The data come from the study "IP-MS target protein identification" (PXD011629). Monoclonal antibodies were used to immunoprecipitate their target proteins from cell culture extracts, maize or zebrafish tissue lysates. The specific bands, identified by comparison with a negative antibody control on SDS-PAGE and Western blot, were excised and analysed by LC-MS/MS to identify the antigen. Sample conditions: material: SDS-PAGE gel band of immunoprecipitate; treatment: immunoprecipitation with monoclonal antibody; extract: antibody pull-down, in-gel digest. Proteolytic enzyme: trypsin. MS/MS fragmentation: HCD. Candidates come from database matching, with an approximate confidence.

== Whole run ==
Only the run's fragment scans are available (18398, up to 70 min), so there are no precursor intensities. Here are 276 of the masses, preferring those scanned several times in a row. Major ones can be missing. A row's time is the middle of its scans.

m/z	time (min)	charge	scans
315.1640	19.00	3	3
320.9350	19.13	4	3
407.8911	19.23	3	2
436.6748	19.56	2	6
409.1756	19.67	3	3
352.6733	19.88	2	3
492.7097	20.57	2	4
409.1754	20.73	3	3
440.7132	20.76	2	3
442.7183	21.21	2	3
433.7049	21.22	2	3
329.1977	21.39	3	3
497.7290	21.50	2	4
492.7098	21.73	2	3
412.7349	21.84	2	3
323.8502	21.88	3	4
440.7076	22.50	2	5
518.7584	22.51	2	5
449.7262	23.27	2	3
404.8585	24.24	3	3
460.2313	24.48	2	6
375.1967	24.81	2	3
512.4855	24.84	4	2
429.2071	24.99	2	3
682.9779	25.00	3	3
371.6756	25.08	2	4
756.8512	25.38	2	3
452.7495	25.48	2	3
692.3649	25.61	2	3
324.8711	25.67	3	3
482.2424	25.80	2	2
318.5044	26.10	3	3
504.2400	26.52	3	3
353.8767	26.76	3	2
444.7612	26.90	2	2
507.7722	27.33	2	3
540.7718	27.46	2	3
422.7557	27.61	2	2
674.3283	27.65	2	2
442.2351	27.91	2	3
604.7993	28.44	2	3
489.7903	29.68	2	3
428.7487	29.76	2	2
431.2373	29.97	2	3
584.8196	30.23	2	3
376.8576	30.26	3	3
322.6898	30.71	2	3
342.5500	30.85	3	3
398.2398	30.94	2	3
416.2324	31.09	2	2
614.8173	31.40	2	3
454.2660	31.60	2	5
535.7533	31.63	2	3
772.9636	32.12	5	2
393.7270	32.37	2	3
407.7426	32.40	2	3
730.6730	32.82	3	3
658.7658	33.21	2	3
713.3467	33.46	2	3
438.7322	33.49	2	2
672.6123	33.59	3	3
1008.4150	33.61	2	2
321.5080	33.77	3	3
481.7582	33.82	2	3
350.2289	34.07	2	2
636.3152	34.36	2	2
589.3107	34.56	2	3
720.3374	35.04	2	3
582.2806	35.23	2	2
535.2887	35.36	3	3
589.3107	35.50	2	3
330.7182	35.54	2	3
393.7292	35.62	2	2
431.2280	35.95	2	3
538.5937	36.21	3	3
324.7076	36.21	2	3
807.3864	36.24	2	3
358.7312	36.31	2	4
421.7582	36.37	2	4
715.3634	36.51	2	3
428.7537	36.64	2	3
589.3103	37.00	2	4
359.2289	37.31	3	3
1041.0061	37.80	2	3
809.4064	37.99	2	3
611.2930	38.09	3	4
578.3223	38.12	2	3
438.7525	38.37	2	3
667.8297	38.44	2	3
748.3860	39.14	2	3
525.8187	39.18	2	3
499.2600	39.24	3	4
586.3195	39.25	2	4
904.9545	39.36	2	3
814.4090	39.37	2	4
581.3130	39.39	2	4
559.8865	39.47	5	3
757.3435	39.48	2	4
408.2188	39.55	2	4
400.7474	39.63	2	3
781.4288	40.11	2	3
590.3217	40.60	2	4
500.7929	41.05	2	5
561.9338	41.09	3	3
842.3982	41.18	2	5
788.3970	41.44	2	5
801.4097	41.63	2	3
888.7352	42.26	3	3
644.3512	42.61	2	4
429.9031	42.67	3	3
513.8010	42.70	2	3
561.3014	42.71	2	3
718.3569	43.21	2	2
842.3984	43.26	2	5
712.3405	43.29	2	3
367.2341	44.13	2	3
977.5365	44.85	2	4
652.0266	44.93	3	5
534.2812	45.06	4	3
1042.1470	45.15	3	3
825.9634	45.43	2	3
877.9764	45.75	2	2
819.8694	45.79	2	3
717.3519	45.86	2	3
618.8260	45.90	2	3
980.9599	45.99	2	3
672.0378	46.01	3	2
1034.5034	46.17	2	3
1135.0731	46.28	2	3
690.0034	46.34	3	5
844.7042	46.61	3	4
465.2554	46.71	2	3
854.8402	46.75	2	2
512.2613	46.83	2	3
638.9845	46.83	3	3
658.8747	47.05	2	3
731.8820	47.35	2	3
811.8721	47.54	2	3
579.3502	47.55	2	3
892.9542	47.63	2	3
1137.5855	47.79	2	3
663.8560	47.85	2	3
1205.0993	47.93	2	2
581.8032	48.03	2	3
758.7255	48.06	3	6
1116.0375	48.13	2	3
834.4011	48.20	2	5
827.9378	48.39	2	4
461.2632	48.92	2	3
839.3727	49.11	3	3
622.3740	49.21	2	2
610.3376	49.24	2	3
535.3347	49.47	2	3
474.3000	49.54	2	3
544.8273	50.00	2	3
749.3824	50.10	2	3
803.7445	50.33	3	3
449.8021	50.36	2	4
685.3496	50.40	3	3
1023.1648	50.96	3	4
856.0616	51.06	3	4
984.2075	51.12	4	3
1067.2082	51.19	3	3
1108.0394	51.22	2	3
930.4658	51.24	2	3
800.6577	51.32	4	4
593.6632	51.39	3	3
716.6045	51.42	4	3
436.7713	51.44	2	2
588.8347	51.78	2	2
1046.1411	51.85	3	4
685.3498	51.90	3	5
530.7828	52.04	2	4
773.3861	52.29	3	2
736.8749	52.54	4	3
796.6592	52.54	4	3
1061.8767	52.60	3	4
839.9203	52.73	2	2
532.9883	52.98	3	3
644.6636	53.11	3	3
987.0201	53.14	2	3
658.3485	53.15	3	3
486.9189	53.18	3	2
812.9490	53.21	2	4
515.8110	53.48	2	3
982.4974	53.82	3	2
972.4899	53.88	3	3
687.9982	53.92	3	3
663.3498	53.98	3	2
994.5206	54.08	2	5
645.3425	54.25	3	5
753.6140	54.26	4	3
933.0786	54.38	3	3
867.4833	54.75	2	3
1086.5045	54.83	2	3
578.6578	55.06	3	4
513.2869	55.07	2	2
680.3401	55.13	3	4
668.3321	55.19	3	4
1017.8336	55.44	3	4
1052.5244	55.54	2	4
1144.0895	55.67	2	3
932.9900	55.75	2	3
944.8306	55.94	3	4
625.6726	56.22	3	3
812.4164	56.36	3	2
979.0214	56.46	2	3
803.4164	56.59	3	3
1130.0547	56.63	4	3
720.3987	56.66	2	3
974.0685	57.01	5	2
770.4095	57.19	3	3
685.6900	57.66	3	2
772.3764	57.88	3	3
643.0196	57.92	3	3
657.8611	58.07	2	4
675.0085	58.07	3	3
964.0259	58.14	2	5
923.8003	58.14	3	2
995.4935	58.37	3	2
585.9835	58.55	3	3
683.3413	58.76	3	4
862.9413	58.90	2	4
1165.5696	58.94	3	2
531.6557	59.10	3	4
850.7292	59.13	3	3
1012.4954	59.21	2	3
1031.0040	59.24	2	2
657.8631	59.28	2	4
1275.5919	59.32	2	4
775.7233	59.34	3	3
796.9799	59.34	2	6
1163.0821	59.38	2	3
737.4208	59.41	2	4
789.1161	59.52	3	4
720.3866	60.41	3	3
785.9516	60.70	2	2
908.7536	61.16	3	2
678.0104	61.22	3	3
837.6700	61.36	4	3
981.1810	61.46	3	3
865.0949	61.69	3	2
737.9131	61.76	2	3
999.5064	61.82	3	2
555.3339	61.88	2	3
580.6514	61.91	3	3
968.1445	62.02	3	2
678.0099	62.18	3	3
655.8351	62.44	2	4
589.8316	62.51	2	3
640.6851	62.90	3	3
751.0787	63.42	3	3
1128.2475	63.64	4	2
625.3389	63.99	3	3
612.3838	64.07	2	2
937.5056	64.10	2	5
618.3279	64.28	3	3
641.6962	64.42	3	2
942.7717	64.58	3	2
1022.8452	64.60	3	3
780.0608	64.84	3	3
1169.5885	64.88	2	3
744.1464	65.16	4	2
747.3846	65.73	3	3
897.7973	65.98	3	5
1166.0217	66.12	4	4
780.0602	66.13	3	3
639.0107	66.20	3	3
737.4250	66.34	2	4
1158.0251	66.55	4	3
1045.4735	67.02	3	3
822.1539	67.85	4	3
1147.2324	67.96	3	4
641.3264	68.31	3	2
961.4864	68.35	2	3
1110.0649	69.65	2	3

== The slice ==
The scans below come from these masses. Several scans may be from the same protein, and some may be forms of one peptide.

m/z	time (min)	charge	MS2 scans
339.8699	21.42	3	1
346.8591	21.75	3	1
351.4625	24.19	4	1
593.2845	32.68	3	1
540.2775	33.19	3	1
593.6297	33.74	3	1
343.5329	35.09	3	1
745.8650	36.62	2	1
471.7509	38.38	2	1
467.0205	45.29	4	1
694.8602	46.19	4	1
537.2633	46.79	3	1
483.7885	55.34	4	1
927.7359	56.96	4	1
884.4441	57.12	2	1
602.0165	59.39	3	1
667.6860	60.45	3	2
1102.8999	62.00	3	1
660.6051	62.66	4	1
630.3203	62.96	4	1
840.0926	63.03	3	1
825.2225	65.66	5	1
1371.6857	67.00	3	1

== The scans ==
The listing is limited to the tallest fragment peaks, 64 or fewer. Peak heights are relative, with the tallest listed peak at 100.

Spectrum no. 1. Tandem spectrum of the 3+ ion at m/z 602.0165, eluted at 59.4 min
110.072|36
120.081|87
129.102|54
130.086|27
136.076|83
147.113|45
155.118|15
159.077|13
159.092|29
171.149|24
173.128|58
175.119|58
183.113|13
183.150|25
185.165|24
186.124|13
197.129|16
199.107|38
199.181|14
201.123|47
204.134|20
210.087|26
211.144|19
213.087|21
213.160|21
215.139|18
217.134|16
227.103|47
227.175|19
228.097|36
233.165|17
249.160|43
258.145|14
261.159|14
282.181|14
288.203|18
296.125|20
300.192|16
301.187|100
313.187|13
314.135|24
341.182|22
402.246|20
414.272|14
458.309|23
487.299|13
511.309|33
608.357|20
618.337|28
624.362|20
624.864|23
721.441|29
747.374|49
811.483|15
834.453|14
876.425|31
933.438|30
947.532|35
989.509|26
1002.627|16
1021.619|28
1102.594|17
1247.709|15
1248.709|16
Ranking: {"GTSIVVPEPLHFLLPGK": 0.99}
From: Ufm1-specific protease 2 (UFSP2, Q9NUQ7, Homo sapiens)
Peaks accounted for: 147.113 (y1); 204.134 (y2); 301.187 (y3); 414.272 (y4); 811.483 (y7); 1021.619 (y9); 511.309 (y9++); 1247.709 (y11); 624.362 (y11++); 159.077 (b2); 129.102 (y1-H2O); 130.086 (y1-NH3); 186.124 (y2-H2O); 228.097 (b3-H2O); 341.182 (b4-H2O); 282.181 (int(SIV-H2O)); 300.192 (int(SIV)); 608.357 (int(PLHFL)); 721.441 (int(PLHFLL)); 110.072 (immonium H); 120.081 (immonium F); 624.864 (y11++ M+1); 1248.709 (y11 M+1)
Probable second peptide in the scan: YLPDTLLLEEC(+57.02)GLLR, 3+, precursor 602.32. Ions: 175.119 (y1); 288.203 (y2); 458.309 (y4); 618.337 (y5); 876.425 (y7); 989.509 (y8); 1102.594 (y9)

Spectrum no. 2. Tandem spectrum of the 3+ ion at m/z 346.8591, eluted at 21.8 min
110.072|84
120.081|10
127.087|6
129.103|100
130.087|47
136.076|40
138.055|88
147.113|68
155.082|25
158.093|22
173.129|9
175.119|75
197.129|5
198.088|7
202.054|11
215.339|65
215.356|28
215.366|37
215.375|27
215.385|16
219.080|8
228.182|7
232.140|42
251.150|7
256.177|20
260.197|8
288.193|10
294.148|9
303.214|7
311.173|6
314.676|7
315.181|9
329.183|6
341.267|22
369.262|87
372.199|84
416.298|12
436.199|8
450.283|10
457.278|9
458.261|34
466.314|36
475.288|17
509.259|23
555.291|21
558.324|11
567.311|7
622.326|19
Ranking: {"RVLPHGM(+15.99)GR": 0.99}
From: FAD-dependent oxidoreductase domain-containing protein 1 (FOXRED1, Q96CU9, Homo sapiens)
Peaks accounted for: 175.119 (y1); 232.140 (y2); 436.199 (y4); 256.177 (b2); 369.262 (b3); 466.314 (b4); 158.093 (y1-NH3); 315.181 (y3-CH4SO); 372.199 (y4-CH4SO); 509.259 (y5-CH4SO); 228.182 (a2); 341.267 (a3); 110.072 (immonium H)

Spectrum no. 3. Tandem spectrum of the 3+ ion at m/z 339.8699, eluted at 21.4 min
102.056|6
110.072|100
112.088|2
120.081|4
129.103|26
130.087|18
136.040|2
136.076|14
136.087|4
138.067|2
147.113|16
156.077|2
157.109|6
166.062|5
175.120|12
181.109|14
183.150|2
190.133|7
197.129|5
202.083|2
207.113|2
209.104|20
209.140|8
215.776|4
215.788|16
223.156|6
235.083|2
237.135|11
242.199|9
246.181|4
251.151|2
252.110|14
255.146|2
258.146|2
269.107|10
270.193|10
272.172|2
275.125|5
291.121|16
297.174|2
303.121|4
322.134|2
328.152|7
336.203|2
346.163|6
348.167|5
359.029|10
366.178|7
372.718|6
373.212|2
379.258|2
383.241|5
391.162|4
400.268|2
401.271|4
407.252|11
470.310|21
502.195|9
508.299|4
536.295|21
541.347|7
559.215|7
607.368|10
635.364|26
Ranking: {"RIHEVHVK": 0.99}
From: FAD-dependent oxidoreductase domain-containing protein 1 (FOXRED1, Q96CU9, Homo sapiens)
Peaks accounted for: 147.113 (y1); 246.181 (y2); 383.241 (y3); 270.193 (b2); 407.252 (b3); 536.295 (b4); 635.364 (b5); 129.103 (y1-H2O); 130.087 (y1-NH3); 297.174 (y5-H2O++); 242.199 (a2); 379.258 (a3); 508.299 (a4); 607.368 (a5); 336.203 (int(VHV)); 348.167 (int(HEV-H2O)); 366.178 (int(HEV)); 102.056 (immonium E); 110.072 (immonium H); 112.088 (immonium R-NH3)

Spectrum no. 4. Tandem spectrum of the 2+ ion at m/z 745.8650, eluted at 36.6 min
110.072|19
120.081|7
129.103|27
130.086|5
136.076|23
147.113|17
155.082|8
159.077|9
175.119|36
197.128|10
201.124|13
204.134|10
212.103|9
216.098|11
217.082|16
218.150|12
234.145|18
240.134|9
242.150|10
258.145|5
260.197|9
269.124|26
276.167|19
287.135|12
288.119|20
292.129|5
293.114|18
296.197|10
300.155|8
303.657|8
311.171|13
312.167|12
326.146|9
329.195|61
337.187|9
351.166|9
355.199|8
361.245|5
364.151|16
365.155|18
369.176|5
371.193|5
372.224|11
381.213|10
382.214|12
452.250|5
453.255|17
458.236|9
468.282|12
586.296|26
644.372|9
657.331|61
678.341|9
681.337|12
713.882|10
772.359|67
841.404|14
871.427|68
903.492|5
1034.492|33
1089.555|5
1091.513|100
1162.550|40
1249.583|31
Ranking: {"AGLSAGYVDAGAEPGR": 0.99}
From: Lysophospholipid acyltransferase LPCAT4 (LPCAT4, Q643R3, Homo sapiens)
Peaks accounted for: 175.119 (y1); 329.195 (y3); 458.236 (y4); 586.296 (y6); 657.331 (y7); 772.359 (y8); 871.427 (y9); 1034.492 (y10); 1091.513 (y11); 1249.583 (y13); 242.150 (b3); 312.167 (y3-NH3); 311.171 (b4-H2O); 155.082 (int(PG)); 159.077 (int(SA)); 201.124 (int(LS)); 216.098 (int(SAG)); 240.134 (int(GLS-H2O)); 258.145 (int(GLS)); 292.129 (int(AGY)); 136.076 (immonium Y)

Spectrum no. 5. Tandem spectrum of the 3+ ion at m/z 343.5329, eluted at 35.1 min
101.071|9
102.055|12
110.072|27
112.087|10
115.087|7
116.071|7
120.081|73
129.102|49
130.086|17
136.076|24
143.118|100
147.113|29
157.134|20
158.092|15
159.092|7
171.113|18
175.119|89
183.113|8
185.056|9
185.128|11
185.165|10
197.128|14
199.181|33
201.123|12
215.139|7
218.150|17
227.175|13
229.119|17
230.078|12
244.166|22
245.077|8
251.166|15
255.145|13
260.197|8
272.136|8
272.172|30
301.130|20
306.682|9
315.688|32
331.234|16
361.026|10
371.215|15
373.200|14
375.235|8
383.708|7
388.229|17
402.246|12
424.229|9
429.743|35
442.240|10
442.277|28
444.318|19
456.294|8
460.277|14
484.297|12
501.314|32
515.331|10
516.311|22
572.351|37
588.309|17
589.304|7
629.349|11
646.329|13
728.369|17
Ranking: {"AVLDELGRR": 0.99}
From: Endoribonuclease YbeY (YBEY, P58557, Homo sapiens)
Peaks accounted for: 175.119 (y1); 251.166 (y4++); 315.688 (y5++); 373.200 (y6++); 429.743 (y7++); 171.113 (b2); 158.092 (y1-NH3); 371.215 (y3-NH3); 484.297 (y4-NH3); 306.682 (y5-H2O++); 728.369 (y6-NH3); 143.118 (a2); 102.055 (immonium E); 112.087 (immonium R-NH3)

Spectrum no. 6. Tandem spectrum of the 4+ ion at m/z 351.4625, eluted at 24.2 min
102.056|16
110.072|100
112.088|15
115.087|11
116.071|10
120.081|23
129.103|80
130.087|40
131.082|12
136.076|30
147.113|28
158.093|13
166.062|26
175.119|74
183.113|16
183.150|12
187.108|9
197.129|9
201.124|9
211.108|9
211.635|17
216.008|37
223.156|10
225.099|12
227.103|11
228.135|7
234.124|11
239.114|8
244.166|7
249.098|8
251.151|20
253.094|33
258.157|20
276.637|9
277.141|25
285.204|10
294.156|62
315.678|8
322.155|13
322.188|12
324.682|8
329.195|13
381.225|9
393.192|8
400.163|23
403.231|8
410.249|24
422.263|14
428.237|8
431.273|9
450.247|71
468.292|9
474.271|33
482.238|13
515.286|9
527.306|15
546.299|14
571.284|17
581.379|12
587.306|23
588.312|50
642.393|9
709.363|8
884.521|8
Ranking: {"HRKPELERPIK": 0.99}
From: Large neutral amino acids transporter small subunit 1 (SLC7A5, Q01650, Homo sapiens)
Peaks accounted for: 147.113 (y1); 642.393 (y5); 884.521 (y7); 422.263 (b3); 211.635 (b3++); 324.682 (b5++); 381.225 (b6++); 129.103 (y1-H2O); 130.087 (y1-NH3); 277.141 (b2-NH3); 315.678 (b5-H2O++); 515.286 (b8-NH3++); 102.056 (immonium E); 110.072 (immonium H); 112.088 (immonium R-NH3)

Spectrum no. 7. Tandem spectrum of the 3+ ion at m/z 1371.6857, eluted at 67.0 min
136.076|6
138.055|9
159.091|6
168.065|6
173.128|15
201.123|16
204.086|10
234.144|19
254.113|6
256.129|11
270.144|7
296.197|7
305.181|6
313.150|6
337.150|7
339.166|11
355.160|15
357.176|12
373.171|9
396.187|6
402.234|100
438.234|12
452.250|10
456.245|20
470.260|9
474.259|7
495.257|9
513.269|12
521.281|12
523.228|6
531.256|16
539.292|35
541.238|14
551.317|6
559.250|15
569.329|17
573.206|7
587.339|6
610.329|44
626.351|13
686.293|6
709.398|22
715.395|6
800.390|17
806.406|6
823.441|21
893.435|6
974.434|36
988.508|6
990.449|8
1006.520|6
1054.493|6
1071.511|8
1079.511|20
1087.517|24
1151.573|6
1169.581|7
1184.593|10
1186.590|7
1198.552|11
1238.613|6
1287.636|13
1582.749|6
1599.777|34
Ranking: {"TVSSVLQSGFYSLSSLVTVPSSTWPSQTVIC(+47.98)NVAHPASK": 0.90}
Peaks accounted for: 234.144 (y2); 305.181 (y3); 402.234 (y4); 539.292 (y5); 610.329 (y6); 709.398 (y7); 823.441 (y8); 974.434 (y9); 1087.517 (y10); 1186.590 (y11); 1287.636 (y12); 1599.777 (y15); 800.390 (y15++); 893.435 (y16++); 1079.511 (y20++); 201.123 (b2); 474.259 (b5); 587.339 (b6); 715.395 (b7); 1006.520 (b10); 1169.581 (b11); 521.281 (y5-H2O); 806.406 (y8-NH3); 1582.749 (y15-NH3); 270.144 (b3-H2O); 357.176 (b4-H2O); 456.245 (b5-H2O); 569.329 (b6-H2O); 988.508 (b10-H2O); 1151.573 (b11-H2O); 1238.613 (b12-H2O); 173.128 (a2); 256.129 (int(PAS)); 313.150 (int(PSQ)); 373.171 (int(PSST)); 513.269 (int(PSQTV)); 559.250 (int(PSSTW)); 626.351 (int(PSQTVI)); 136.076 (immonium Y); 159.091 (immonium W)

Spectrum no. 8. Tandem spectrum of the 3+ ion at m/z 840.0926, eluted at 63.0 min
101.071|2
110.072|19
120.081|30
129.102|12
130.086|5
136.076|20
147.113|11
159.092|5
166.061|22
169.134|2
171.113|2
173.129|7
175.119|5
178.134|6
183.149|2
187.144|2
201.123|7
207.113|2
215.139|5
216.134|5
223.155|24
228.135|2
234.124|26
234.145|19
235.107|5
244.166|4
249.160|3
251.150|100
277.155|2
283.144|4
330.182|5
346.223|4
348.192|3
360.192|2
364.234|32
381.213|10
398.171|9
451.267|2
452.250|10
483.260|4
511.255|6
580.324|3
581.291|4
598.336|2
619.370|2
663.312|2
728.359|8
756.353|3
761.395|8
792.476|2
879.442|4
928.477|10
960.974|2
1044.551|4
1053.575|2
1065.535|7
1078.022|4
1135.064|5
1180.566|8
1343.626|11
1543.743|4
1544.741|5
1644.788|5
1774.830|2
Ranking: {"LHLSFYLTSIYDHSIFEAFSK": 0.80, "IHLSFYLTSIYDHSIFEAFSK": 0.20}
I/L variants: identical fragment masses.
From: Ras-related GTP-binding protein C (RRAGC, Q9HB90, Homo sapiens) (or a close relative)
Peaks accounted for, assuming the first: 147.113 (y1); 234.145 (y2); 381.213 (y3); 452.250 (y4); 581.291 (y5); 728.359 (y6); 928.477 (y8); 1065.535 (y9); 1180.566 (y10); 1343.626 (y11); 1543.743 (y13); 1644.788 (y14); 879.442 (y15++); 960.974 (y16++); 1078.022 (y18++); 251.150 (b2); 364.234 (b3); 451.267 (b4); 598.336 (b5); 761.395 (b6); 129.102 (y1-H2O); 130.086 (y1-NH3); 216.134 (y2-H2O); 663.312 (y11-H2O++); 346.223 (b3-H2O); 580.324 (b5-H2O); 1044.551 (b9-H2O); 223.155 (a2); 173.129 (int(LS-CO)); 187.144 (int(LT-CO)); 201.123 (int(LS)); 207.113 (int(SF-CO)); 215.139 (int(LT)); 235.107 (int(SF)); 249.160 (int(YL-CO)); 277.155 (int(YL)); 330.182 (int(LSF-H2O)); 348.192 (int(LSF)); 398.171 (int(SFY)); 511.255 (int(LSFY)); 110.072 (immonium H); 120.081 (immonium F); 136.076 (immonium Y); 1544.741 (y13 M+1)

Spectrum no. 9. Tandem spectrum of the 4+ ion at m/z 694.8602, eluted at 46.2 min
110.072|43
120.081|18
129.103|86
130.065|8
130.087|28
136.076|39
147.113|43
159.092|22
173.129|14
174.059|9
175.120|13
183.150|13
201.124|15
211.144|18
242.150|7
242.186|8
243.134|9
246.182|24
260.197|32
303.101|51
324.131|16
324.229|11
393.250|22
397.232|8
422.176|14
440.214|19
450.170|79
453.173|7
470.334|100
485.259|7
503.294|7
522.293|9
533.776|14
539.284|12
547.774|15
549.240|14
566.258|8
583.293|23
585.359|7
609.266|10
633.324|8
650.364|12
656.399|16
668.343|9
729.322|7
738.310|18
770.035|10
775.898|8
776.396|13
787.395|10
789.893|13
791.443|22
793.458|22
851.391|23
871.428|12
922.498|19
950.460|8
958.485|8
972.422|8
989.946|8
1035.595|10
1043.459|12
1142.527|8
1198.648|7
Ranking: {"KTVAYHEAGHAVAGWYLEHADPLLK": 0.99}
From: Mitochondrial inner membrane m-AAA protease component AFG3L2 (AFG3L2, Q9Y4W6, Homo sapiens)
Peaks accounted for: 147.113 (y1); 260.197 (y2); 470.334 (y4); 585.359 (y5); 656.399 (y6); 793.458 (y7); 397.232 (y7++); 922.498 (y8); 1198.648 (y10); 547.774 (b10++); 583.293 (b11++); 668.343 (b13++); 789.893 (b15++); 871.428 (b16++); 129.103 (y1-H2O); 130.087 (y1-NH3); 242.186 (y2-H2O); 242.150 (int(AVA)); 324.131 (int(HAD)); 324.229 (int(PLL)); 453.173 (int(EHAD)); 110.072 (immonium H); 136.076 (immonium Y); 159.092 (immonium W)

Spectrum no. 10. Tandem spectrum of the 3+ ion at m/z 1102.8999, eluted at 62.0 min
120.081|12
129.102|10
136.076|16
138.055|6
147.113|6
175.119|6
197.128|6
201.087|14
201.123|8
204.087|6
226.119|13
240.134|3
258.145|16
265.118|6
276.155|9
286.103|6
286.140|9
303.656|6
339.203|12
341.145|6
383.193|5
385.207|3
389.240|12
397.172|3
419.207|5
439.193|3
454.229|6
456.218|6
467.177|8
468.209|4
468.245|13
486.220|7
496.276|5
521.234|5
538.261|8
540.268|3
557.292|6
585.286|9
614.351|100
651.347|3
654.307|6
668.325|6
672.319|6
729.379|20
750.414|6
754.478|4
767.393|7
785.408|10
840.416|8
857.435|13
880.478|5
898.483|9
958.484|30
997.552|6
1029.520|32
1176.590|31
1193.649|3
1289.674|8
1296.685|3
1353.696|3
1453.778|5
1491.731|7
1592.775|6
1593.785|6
Ranking: {"AEIGDVSILVNNAGVVYTSDLFATQDPQIEK": 0.99}
From: Estradiol 17-beta-dehydrogenase 11 (HSD17B11, Q8NBQ5, Homo sapiens)
Peaks accounted for: 147.113 (y1); 276.155 (y2); 389.240 (y3); 614.351 (y5); 729.379 (y6); 857.435 (y7); 958.484 (y8); 1029.520 (y9); 1176.590 (y10); 1289.674 (y11); 1491.731 (y13); 1592.775 (y14); 201.087 (b2); 486.220 (b5); 585.286 (b6); 672.319 (b7); 785.408 (b8); 898.483 (b9); 997.552 (b10); 1296.685 (b13); 1353.696 (b14); 129.102 (y1-H2O); 258.145 (y2-H2O); 840.416 (y7-NH3); 468.209 (b5-H2O); 654.307 (b7-H2O); 767.393 (b8-H2O); 880.478 (b9-H2O); 557.292 (a6); 201.123 (int(SI)); 226.119 (int(PQ)); 265.118 (int(YT)); 286.140 (int(IGD)); 339.203 (int(PQI)); 341.145 (int(QDP)); 385.207 (int(IGDV)); 454.229 (int(DPQI)); 467.177 (int(YTSD)); 468.245 (int(PQIE)); 120.081 (immonium F); 136.076 (immonium Y); 1593.785 (y14 M+1)

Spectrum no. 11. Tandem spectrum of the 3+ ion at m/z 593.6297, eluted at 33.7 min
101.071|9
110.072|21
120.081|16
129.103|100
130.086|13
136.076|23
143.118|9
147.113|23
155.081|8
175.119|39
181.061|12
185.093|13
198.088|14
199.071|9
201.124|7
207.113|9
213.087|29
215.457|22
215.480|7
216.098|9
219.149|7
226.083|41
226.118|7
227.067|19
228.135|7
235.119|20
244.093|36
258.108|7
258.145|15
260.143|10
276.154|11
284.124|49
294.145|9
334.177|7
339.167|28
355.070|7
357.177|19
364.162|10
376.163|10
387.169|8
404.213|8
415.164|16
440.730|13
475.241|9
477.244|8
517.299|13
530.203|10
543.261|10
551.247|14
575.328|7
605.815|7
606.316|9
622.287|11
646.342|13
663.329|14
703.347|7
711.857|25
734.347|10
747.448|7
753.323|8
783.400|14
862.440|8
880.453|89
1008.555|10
Ranking: {"QDLPDAMKPHEIQEK": 0.99}
From: ADP-ribosylation factor 6 (ARF6, P62330, Homo sapiens)
Peaks accounted for: 147.113 (y1); 276.154 (y2); 404.213 (y3); 517.299 (y4); 646.342 (y5); 783.400 (y6); 880.453 (y7); 440.730 (y7++); 1008.555 (y8); 605.815 (y10++); 663.329 (y11++); 711.857 (y12++); 244.093 (b2); 357.177 (b3); 129.103 (y1-H2O); 130.086 (y1-NH3); 258.145 (y2-H2O); 862.440 (y7-H2O); 703.347 (y12-NH3++); 226.083 (b2-H2O); 227.067 (b2-NH3); 339.167 (b3-H2O); 551.247 (b5-H2O); 622.287 (b6-H2O); 753.323 (b7-H2O); 101.071 (a1); 216.098 (a2); 185.093 (int(PD-CO)); 213.087 (int(PD)); 235.119 (int(PH)); 258.108 (int(QE)); 260.143 (int(MK)); 284.124 (int(PDA)); 364.162 (int(PHE)); 415.164 (int(PDAM)); 477.244 (int(PHEI)); 543.261 (int(PDAMK)); 734.347 (int(PHEIQE)); 110.072 (immonium H); 606.316 (y10++ M+1)

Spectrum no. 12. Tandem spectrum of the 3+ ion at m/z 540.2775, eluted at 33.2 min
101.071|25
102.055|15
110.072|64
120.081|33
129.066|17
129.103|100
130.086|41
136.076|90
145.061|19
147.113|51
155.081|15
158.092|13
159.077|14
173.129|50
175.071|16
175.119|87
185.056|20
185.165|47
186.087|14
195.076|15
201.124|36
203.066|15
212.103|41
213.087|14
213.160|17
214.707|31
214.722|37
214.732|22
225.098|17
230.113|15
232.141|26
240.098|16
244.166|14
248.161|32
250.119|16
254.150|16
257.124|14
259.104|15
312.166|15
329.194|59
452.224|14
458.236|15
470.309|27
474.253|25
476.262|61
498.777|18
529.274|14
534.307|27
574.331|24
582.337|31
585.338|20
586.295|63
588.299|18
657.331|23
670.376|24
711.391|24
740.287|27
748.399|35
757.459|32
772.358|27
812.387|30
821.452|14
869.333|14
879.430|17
Compared with scan 4, this peptide measures about 128.10 Da heavier. Shared peaks include scan 4's y1, y3, y4, y6, y7 and y8.
Ranking: {"KAGLSAGYVDAGAEPGR": 0.99}
From: Lysophospholipid acyltransferase LPCAT4 (LPCAT4, Q643R3, Homo sapiens)
Peaks accounted for: 175.119 (y1); 232.141 (y2); 329.194 (y3); 458.236 (y4); 529.274 (y5); 586.295 (y6); 657.331 (y7); 772.358 (y8); 585.338 (b7); 748.399 (b8); 158.092 (y1-NH3); 312.166 (y3-NH3); 102.055 (immonium E); 136.076 (immonium Y)

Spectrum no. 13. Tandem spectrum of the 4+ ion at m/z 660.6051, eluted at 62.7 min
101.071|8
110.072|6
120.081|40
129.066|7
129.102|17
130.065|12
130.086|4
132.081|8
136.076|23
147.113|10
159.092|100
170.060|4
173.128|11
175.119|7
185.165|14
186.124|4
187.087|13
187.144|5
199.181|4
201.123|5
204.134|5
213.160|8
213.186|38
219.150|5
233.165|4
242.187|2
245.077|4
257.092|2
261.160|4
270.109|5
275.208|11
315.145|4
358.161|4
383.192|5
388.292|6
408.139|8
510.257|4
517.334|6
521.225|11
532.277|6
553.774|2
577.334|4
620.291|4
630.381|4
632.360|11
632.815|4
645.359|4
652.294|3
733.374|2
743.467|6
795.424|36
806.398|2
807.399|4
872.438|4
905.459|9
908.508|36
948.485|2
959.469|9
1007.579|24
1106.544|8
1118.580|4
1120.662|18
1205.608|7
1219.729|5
Ranking: {"GAWSNVLRGM(+15.99)GGAFVLVLYDEIKK": 0.50, "GAWSNVLRGM(+15.99)GGAFVLVLYDELKK": 0.50}
I/L variants: identical fragment masses.
From: ADP/ATP translocase 2 (SLC25A5, P05141, Homo sapiens) (or a close relative)
Peaks accounted for, assuming the first: 147.113 (y1); 275.208 (y2); 388.292 (y3); 517.334 (y4); 632.360 (y5); 795.424 (y6); 908.508 (y7); 1007.579 (y8); 1120.662 (y9); 1219.729 (y10); 129.066 (b2); 315.145 (b3); 129.102 (y1-H2O); 130.086 (y1-NH3); 101.071 (a2); 185.165 (int(VL-CO)); 213.160 (int(VL)); 242.187 (int(IK)); 245.077 (int(DE)); 358.161 (int(DEI)); 408.139 (int(YDE)); 521.225 (int(LYDE)); 120.081 (immonium F); 136.076 (immonium Y); 159.092 (immonium W)

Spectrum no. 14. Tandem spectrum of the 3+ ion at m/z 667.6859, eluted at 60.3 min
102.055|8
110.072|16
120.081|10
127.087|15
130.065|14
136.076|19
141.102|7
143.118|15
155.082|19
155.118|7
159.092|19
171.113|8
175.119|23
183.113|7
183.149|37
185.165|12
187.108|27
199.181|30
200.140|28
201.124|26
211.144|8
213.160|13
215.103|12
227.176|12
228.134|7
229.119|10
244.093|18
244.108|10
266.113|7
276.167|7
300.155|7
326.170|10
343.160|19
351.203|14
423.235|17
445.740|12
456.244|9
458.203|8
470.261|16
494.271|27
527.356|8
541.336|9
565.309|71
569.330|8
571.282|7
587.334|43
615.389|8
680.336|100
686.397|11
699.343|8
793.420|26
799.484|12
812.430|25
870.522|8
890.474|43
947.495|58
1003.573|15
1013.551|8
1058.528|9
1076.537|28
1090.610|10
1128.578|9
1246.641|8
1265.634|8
Ranking: no reliable match

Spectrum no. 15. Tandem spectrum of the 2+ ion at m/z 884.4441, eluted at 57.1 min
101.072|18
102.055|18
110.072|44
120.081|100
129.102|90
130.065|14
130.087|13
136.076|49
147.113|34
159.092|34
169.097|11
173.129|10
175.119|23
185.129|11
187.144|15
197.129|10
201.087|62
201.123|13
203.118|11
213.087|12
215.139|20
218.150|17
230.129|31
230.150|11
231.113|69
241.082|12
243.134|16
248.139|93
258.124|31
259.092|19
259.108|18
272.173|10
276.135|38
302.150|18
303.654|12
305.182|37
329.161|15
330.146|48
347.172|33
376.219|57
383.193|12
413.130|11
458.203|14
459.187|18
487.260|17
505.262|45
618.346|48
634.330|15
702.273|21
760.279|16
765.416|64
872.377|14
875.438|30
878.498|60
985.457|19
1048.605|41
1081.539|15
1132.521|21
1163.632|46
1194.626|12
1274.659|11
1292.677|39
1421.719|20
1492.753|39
Ranking: unidentified

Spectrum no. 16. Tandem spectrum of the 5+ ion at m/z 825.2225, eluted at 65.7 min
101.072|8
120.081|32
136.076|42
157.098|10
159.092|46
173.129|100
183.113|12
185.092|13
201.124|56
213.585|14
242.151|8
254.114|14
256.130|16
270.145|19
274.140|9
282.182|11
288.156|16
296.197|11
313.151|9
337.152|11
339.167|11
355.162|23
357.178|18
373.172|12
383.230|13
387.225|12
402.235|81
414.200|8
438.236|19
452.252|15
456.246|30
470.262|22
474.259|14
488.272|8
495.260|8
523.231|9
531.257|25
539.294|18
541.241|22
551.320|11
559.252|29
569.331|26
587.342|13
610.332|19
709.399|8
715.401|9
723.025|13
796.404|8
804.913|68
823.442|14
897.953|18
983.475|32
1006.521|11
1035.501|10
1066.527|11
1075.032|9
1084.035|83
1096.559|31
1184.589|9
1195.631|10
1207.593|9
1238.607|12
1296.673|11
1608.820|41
Relative to scan 7, the neutral mass is about 9.04 Da heavier. Recurring here: scan 7's b6, b7, b10, y4, y5, y6, y7 and y8. Moved by the same mass: that scan's y9 to 983.475, y10 to 1096.559, y11 to 1195.631, y12 to 1296.673, y15 to 1608.820.
Ranking: {"TVSSVLQSGFYSLSSLVTVPSSTWPSQTVIC(+57.02)NVAHPASK": 0.99}
Peaks accounted for: 402.235 (y4); 539.294 (y5); 610.332 (y6); 709.399 (y7); 823.442 (y8); 983.475 (y9); 1096.559 (y10); 1195.631 (y11); 1296.673 (y12); 1608.820 (y15); 804.913 (y15++); 897.953 (y16++); 1035.501 (y19++); 1084.035 (y20++); 723.025 (y20+++); 201.124 (b2); 288.156 (b3); 474.259 (b5); 587.342 (b6); 715.401 (b7); 1006.521 (b10); 796.404 (y15-NH3++); 1075.032 (y20-H2O++); 183.113 (b2-H2O); 357.178 (b4-H2O); 456.246 (b5-H2O); 569.331 (b6-H2O); 1238.607 (b12-H2O); 173.129 (a2); 157.098 (int(PS-CO)); 185.092 (int(PS)); 242.151 (int(LQ)); 256.130 (int(PAS)); 274.140 (int(VSS)); 313.151 (int(PSQ)); 373.172 (int(PSST)); 387.225 (int(SSVL)); 414.200 (int(PSQT)); 559.252 (int(PSSTW)); 101.072 (immonium Q); 120.081 (immonium F); 136.076 (immonium Y); 159.092 (immonium W)

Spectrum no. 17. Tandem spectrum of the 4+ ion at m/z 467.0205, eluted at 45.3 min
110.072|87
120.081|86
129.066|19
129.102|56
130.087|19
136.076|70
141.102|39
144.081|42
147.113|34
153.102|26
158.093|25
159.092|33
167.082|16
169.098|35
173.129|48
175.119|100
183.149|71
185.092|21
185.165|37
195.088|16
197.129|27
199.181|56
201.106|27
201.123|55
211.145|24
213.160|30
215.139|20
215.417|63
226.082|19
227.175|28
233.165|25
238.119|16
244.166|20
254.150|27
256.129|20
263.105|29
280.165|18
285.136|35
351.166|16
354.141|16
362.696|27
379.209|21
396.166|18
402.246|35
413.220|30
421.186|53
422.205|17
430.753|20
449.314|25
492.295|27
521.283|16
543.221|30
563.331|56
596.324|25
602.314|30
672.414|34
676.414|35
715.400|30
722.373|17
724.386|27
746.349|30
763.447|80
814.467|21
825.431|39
Ranking: {"KSVTGEIVLITGAGHGIGR": 0.90}
From: Estradiol 17-beta-dehydrogenase 11 (HSD17B11, Q8NBQ5, Homo sapiens)
Peaks accounted for: 175.119 (y1); 402.246 (y4); 596.324 (y6); 724.386 (y8); 362.696 (y8++); 825.431 (y9); 413.220 (y9++); 602.314 (b6); 715.400 (b7); 814.467 (b8); 158.093 (y1-NH3); 110.072 (immonium H)

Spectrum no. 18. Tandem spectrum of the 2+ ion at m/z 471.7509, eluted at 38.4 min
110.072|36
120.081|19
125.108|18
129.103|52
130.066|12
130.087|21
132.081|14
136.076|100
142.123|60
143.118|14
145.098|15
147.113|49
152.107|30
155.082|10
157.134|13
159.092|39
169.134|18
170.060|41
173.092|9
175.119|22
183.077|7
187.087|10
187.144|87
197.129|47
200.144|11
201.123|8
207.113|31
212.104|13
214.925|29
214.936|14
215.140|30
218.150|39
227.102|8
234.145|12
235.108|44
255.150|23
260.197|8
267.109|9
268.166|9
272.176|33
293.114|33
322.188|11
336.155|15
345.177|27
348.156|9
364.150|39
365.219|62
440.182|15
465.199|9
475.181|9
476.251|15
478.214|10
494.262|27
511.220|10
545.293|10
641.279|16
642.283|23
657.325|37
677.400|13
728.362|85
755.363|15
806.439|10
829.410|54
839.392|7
Ranking: {"LTAYEFAK": 0.99}
From: Estradiol 17-beta-dehydrogenase 11 (HSD17B11, Q8NBQ5, Homo sapiens)
Peaks accounted for: 147.113 (y1); 218.150 (y2); 365.219 (y3); 494.262 (y4); 657.325 (y5); 728.362 (y6); 829.410 (y7); 215.140 (b2); 129.103 (y1-H2O); 130.087 (y1-NH3); 201.123 (y2-NH3); 476.251 (y4-H2O); 197.129 (b2-H2O); 268.166 (b3-H2O); 187.144 (a2); 145.098 (int(TA-CO)); 155.082 (int(TA-H2O)); 173.092 (int(TA)); 207.113 (int(AY-CO)); 235.108 (int(AY)); 293.114 (int(YE)); 336.155 (int(TAY)); 348.156 (int(EFA)); 364.150 (int(AYE)); 440.182 (int(YEF)); 465.199 (int(TAYE)); 511.220 (int(AYEF)); 120.081 (immonium F); 136.076 (immonium Y)

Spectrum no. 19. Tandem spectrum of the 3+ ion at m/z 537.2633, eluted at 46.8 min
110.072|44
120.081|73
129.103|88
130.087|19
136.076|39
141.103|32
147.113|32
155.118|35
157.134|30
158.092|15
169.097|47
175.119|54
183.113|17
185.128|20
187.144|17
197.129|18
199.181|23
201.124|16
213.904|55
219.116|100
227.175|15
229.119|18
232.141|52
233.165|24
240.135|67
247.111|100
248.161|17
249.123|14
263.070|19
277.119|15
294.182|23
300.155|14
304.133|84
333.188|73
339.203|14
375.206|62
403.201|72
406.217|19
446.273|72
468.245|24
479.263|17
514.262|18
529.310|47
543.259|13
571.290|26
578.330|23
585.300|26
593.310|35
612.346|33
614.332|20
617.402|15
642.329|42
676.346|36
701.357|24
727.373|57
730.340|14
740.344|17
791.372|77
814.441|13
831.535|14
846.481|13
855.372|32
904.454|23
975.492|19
Ranking: {"M(+15.99)VGVPAALDM(+31.99)MLTGR": 0.45, "M(+15.99)VGVPAALDMM(+31.99)LTGR": 0.45}
Too few site-determining ions to place the modification firmly.
From: Trifunctional enzyme subunit alpha, mitochondrial (HADHA, P40939, Homo sapiens)
Peaks accounted for, assuming the first: 175.119 (y1); 232.141 (y2); 333.188 (y3); 446.273 (y4); 740.344 (y6); 855.372 (y7); 247.111 (b2); 304.133 (b3); 403.201 (b4); 571.290 (b6); 642.329 (b7); 158.092 (y1-NH3); 183.113 (b2-CH4SO); 240.135 (b3-CH4SO); 339.203 (b4-CH4SO); 578.330 (b7-CH4SO); 219.116 (a2); 375.206 (a4); 614.332 (a7); 300.155 (int(ALD)); 468.245 (int(PAALD))

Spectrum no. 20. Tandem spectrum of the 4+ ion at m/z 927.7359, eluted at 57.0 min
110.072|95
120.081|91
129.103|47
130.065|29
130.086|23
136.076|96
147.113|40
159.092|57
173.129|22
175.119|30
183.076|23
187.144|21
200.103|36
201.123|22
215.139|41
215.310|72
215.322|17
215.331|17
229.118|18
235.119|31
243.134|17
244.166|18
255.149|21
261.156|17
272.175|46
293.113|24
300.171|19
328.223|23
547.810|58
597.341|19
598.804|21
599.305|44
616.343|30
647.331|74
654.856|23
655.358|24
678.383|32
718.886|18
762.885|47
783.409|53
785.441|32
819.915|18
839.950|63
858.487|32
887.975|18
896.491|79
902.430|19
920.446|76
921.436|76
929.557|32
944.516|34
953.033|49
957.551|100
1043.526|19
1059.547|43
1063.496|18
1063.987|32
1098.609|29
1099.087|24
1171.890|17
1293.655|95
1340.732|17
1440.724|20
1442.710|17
Ranking: {"QSRPYLLVHVDQELLIYEAFPHDSQLGQGNLK": 0.99}
From: Cleavage and polyadenylation specificity factor subunit 1 (CPSF1, Q10570, Homo sapiens)
Peaks accounted for: 147.113 (y1); 616.343 (y6); 944.516 (y9); 1059.547 (y10); 598.804 (y11++); 1293.655 (y12); 647.331 (y12++); 1440.724 (y13); 902.430 (y16++); 858.487 (b7); 957.551 (b8); 547.810 (b9++); 597.341 (b10++); 654.856 (b11++); 718.886 (b12++); 783.409 (b13++); 839.950 (b14++); 896.491 (b15++); 953.033 (b16++); 1099.087 (b18++); 129.103 (y1-H2O); 130.086 (y1-NH3); 887.975 (b15-NH3++); 929.557 (a8); 215.139 (int(EL-CO)); 235.119 (int(PH)); 243.134 (int(EL)); 293.113 (int(YE)); 110.072 (immonium H); 120.081 (immonium F); 136.076 (immonium Y); 655.358 (b11++ M+1)

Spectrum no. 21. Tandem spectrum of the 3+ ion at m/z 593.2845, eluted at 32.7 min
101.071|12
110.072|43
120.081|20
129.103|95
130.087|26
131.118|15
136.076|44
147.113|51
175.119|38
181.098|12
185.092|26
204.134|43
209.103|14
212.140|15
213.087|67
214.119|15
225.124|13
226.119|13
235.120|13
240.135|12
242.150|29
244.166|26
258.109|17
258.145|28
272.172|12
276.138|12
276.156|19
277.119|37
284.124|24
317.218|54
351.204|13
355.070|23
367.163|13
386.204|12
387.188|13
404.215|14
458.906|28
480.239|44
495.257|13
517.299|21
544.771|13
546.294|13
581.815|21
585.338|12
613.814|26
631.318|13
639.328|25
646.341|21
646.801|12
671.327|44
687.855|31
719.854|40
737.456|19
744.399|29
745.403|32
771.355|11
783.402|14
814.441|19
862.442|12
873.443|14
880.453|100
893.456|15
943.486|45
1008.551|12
Compared with scan 11, the neutral mass is about 1.04 Da lighter. Shared peaks include that scan's y1, y2, y3, y4, y5, y6, y7 and y8.
Ranking: {"(-17.03)-QDLPDAM(+15.99)KPHEIQEK": 0.99}
From: ADP-ribosylation factor 6 (ARF6, P62330, Homo sapiens)
Peaks accounted for: 147.113 (y1); 276.156 (y2); 404.215 (y3); 517.299 (y4); 646.341 (y5); 783.402 (y6); 880.453 (y7); 1008.551 (y8); 613.814 (y10++); 671.327 (y11++); 719.854 (y12++); 480.239 (y12+++); 129.103 (y1-H2O); 130.087 (y1-NH3); 258.145 (y2-H2O); 386.204 (y3-H2O); 387.188 (y3-NH3); 862.442 (y7-H2O); 581.815 (y10-CH4SO++); 639.328 (y11-CH4SO++); 687.855 (y12-CH4SO++); 284.124 (int(PDA)); 101.071 (immonium Q); 110.072 (immonium H)

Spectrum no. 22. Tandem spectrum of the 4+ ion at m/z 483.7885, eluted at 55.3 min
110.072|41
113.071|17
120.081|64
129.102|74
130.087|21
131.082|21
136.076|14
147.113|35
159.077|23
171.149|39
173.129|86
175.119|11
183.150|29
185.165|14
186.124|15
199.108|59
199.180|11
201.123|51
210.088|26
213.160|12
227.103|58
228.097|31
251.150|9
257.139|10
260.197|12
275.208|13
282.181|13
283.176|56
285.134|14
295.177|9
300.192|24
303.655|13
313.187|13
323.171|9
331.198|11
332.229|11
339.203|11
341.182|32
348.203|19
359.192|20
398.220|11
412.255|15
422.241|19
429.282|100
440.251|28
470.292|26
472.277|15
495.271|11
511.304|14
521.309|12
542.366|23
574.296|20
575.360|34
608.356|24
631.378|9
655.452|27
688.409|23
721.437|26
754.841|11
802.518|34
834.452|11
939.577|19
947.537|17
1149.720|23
Relative to scan 1, this peptide measures about 128.10 Da heavier. The peaks in common include that scan's b2 and y1. Shifted by that mass: that scan's y2 to 332.229 (y3 here), y3 to 429.282 (y4 here), y4 to 542.366 (y5 here), y7 to 939.577 (y8 here), y9 to 1149.720 (y10 here).
Ranking: {"GTSIVVPEPLHFLLPGKK": 0.99}
From: Ufm1-specific protease 2 (UFSP2, Q9NUQ7, Homo sapiens)
Peaks accounted for: 147.113 (y1); 275.208 (y2); 332.229 (y3); 429.282 (y4); 542.366 (y5); 655.452 (y6); 802.518 (y7); 939.577 (y8); 470.292 (y8++); 1149.720 (y10); 575.360 (y10++); 688.409 (y12++); 159.077 (b2); 359.192 (b4); 129.102 (y1-H2O); 130.087 (y1-NH3); 412.255 (y4-NH3); 228.097 (b3-H2O); 341.182 (b4-H2O); 440.251 (b5-H2O); 131.082 (a2); 331.198 (a4); 173.129 (int(SI-CO)); 185.165 (int(IV-CO)); 186.124 (int(GK)); 199.108 (int(PE-CO)); 201.123 (int(SI)); 213.160 (int(IV)); 227.103 (int(PE)); 251.150 (int(LH)); 257.139 (int(HF-CO)); 282.181 (int(SIV-H2O)); 283.176 (int(PGK)); 285.134 (int(HF)); 300.192 (int(SIV)); 348.203 (int(PLH)); 398.220 (int(LHF)); 495.271 (int(PLHF)); 511.304 (int(LHFL)); 574.296 (int(PEPLH)); 608.356 (int(PLHFL)); 721.437 (int(PLHFLL)); 110.072 (immonium H); 120.081 (immonium F)

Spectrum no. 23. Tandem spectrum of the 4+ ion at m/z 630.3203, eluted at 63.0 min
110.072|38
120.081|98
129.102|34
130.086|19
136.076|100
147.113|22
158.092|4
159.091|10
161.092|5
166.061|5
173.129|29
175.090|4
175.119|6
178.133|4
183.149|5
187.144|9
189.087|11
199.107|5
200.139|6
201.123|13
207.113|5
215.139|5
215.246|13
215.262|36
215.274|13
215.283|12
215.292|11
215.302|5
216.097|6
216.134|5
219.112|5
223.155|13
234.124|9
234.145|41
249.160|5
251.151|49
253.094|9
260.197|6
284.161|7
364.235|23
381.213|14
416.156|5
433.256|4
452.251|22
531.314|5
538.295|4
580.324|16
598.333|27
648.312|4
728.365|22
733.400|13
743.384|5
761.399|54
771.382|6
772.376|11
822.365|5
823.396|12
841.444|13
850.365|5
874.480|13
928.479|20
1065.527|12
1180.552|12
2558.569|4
Ranking: {"LHLSFYLTSIYDHSIFEAFSK": 0.80, "IHLSFYLTSIYDHSIFEAFSK": 0.20}
I/L variants: identical fragment masses.
From: Ras-related GTP-binding protein C (RRAGC, Q9HB90, Homo sapiens) (or a close relative)
Peaks accounted for, assuming the first: 147.113 (y1); 234.145 (y2); 381.213 (y3); 452.251 (y4); 728.365 (y6); 841.444 (y7); 928.479 (y8); 1065.527 (y9); 772.376 (y13++); 251.151 (b2); 364.235 (b3); 598.333 (b5); 761.399 (b6); 874.480 (b7); 129.102 (y1-H2O); 130.086 (y1-NH3); 216.134 (y2-H2O); 433.256 (b4-H2O); 580.324 (b5-H2O); 743.384 (b6-H2O); 223.155 (a2); 733.400 (a6); 161.092 (int(TS-CO)); 173.129 (int(LS-CO)); 187.144 (int(LT-CO)); 189.087 (int(TS)); 201.123 (int(LS)); 215.139 (int(LT)); 219.112 (int(AF)); 253.094 (int(DH)); 416.156 (int(YDH)); 110.072 (immonium H); 120.081 (immonium F); 136.076 (immonium Y)

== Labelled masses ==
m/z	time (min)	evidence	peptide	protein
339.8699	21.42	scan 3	RIHEVHVK	FOXRED1
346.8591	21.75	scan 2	RVLPHGM(+15.99)GR	FOXRED1
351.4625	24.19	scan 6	HRKPELERPIK	SLC7A5
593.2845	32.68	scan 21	(-17.03)-QDLPDAM(+15.99)KPHEIQEK	ARF6
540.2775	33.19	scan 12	KAGLSAGYVDAGAEPGR	LPCAT4
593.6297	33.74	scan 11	QDLPDAMKPHEIQEK	ARF6
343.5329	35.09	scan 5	AVLDELGRR	YBEY
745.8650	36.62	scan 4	AGLSAGYVDAGAEPGR	LPCAT4
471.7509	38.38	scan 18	LTAYEFAK	HSD17B11
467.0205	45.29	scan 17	KSVTGEIVLITGAGHGIGR	HSD17B11
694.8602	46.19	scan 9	KTVAYHEAGHAVAGWYLEHADPLLK	AFG3L2
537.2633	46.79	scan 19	M(+15.99)VGVPAALDM(+31.99)MLTGR (site uncertain)	HADHA
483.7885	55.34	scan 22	GTSIVVPEPLHFLLPGKK	UFSP2
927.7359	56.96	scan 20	QSRPYLLVHVDQELLIYEAFPHDSQLGQGNLK	CPSF1
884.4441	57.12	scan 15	no label	-
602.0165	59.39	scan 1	GTSIVVPEPLHFLLPGK	UFSP2
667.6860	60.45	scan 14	no label	-
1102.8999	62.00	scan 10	AEIGDVSILVNNAGVVYTSDLFATQDPQIEK	HSD17B11
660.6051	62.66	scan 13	GAWSNVLRGM(+15.99)GGAFVLVLYDEIKK (I or L uncertain)	SLC25A5 (or a close relative)
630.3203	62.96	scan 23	LHLSFYLTSIYDHSIFEAFSK (I or L uncertain)	RRAGC (or a close relative)
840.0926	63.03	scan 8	LHLSFYLTSIYDHSIFEAFSK (I or L uncertain)	RRAGC (or a close relative)
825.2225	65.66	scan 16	TVSSVLQSGFYSLSSLVTVPSSTWPSQTVIC(+57.02)NVAHPASK	-
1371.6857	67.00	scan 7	TVSSVLQSGFYSLSSLVTVPSSTWPSQTVIC(+47.98)NVAHPASK	-

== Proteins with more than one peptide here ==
- Scans 1 and 22: 2 peptides of Ufm1-specific protease 2 (UFSP2, Q9NUQ7, Homo sapiens). These scans cover residues 190-207 of its 469 residues.
- Scans 2 and 3: 2 peptides of FAD-dependent oxidoreductase domain-containing protein 1 (FOXRED1, Q96CU9, Homo sapiens). These scans cover residues 4-12 and 265-272 of its 486 residues.
- Scans 4 and 12: 2 peptides of Lysophospholipid acyltransferase LPCAT4 (LPCAT4, Q643R3, Homo sapiens). These scans cover residues 335-351 of its 524 residues.
- Scans 10, 17 and 18: 3 peptides of Estradiol 17-beta-dehydrogenase 11 (HSD17B11, Q8NBQ5, Homo sapiens). These scans cover residues 32-58 and 109-139 of its 300 residues.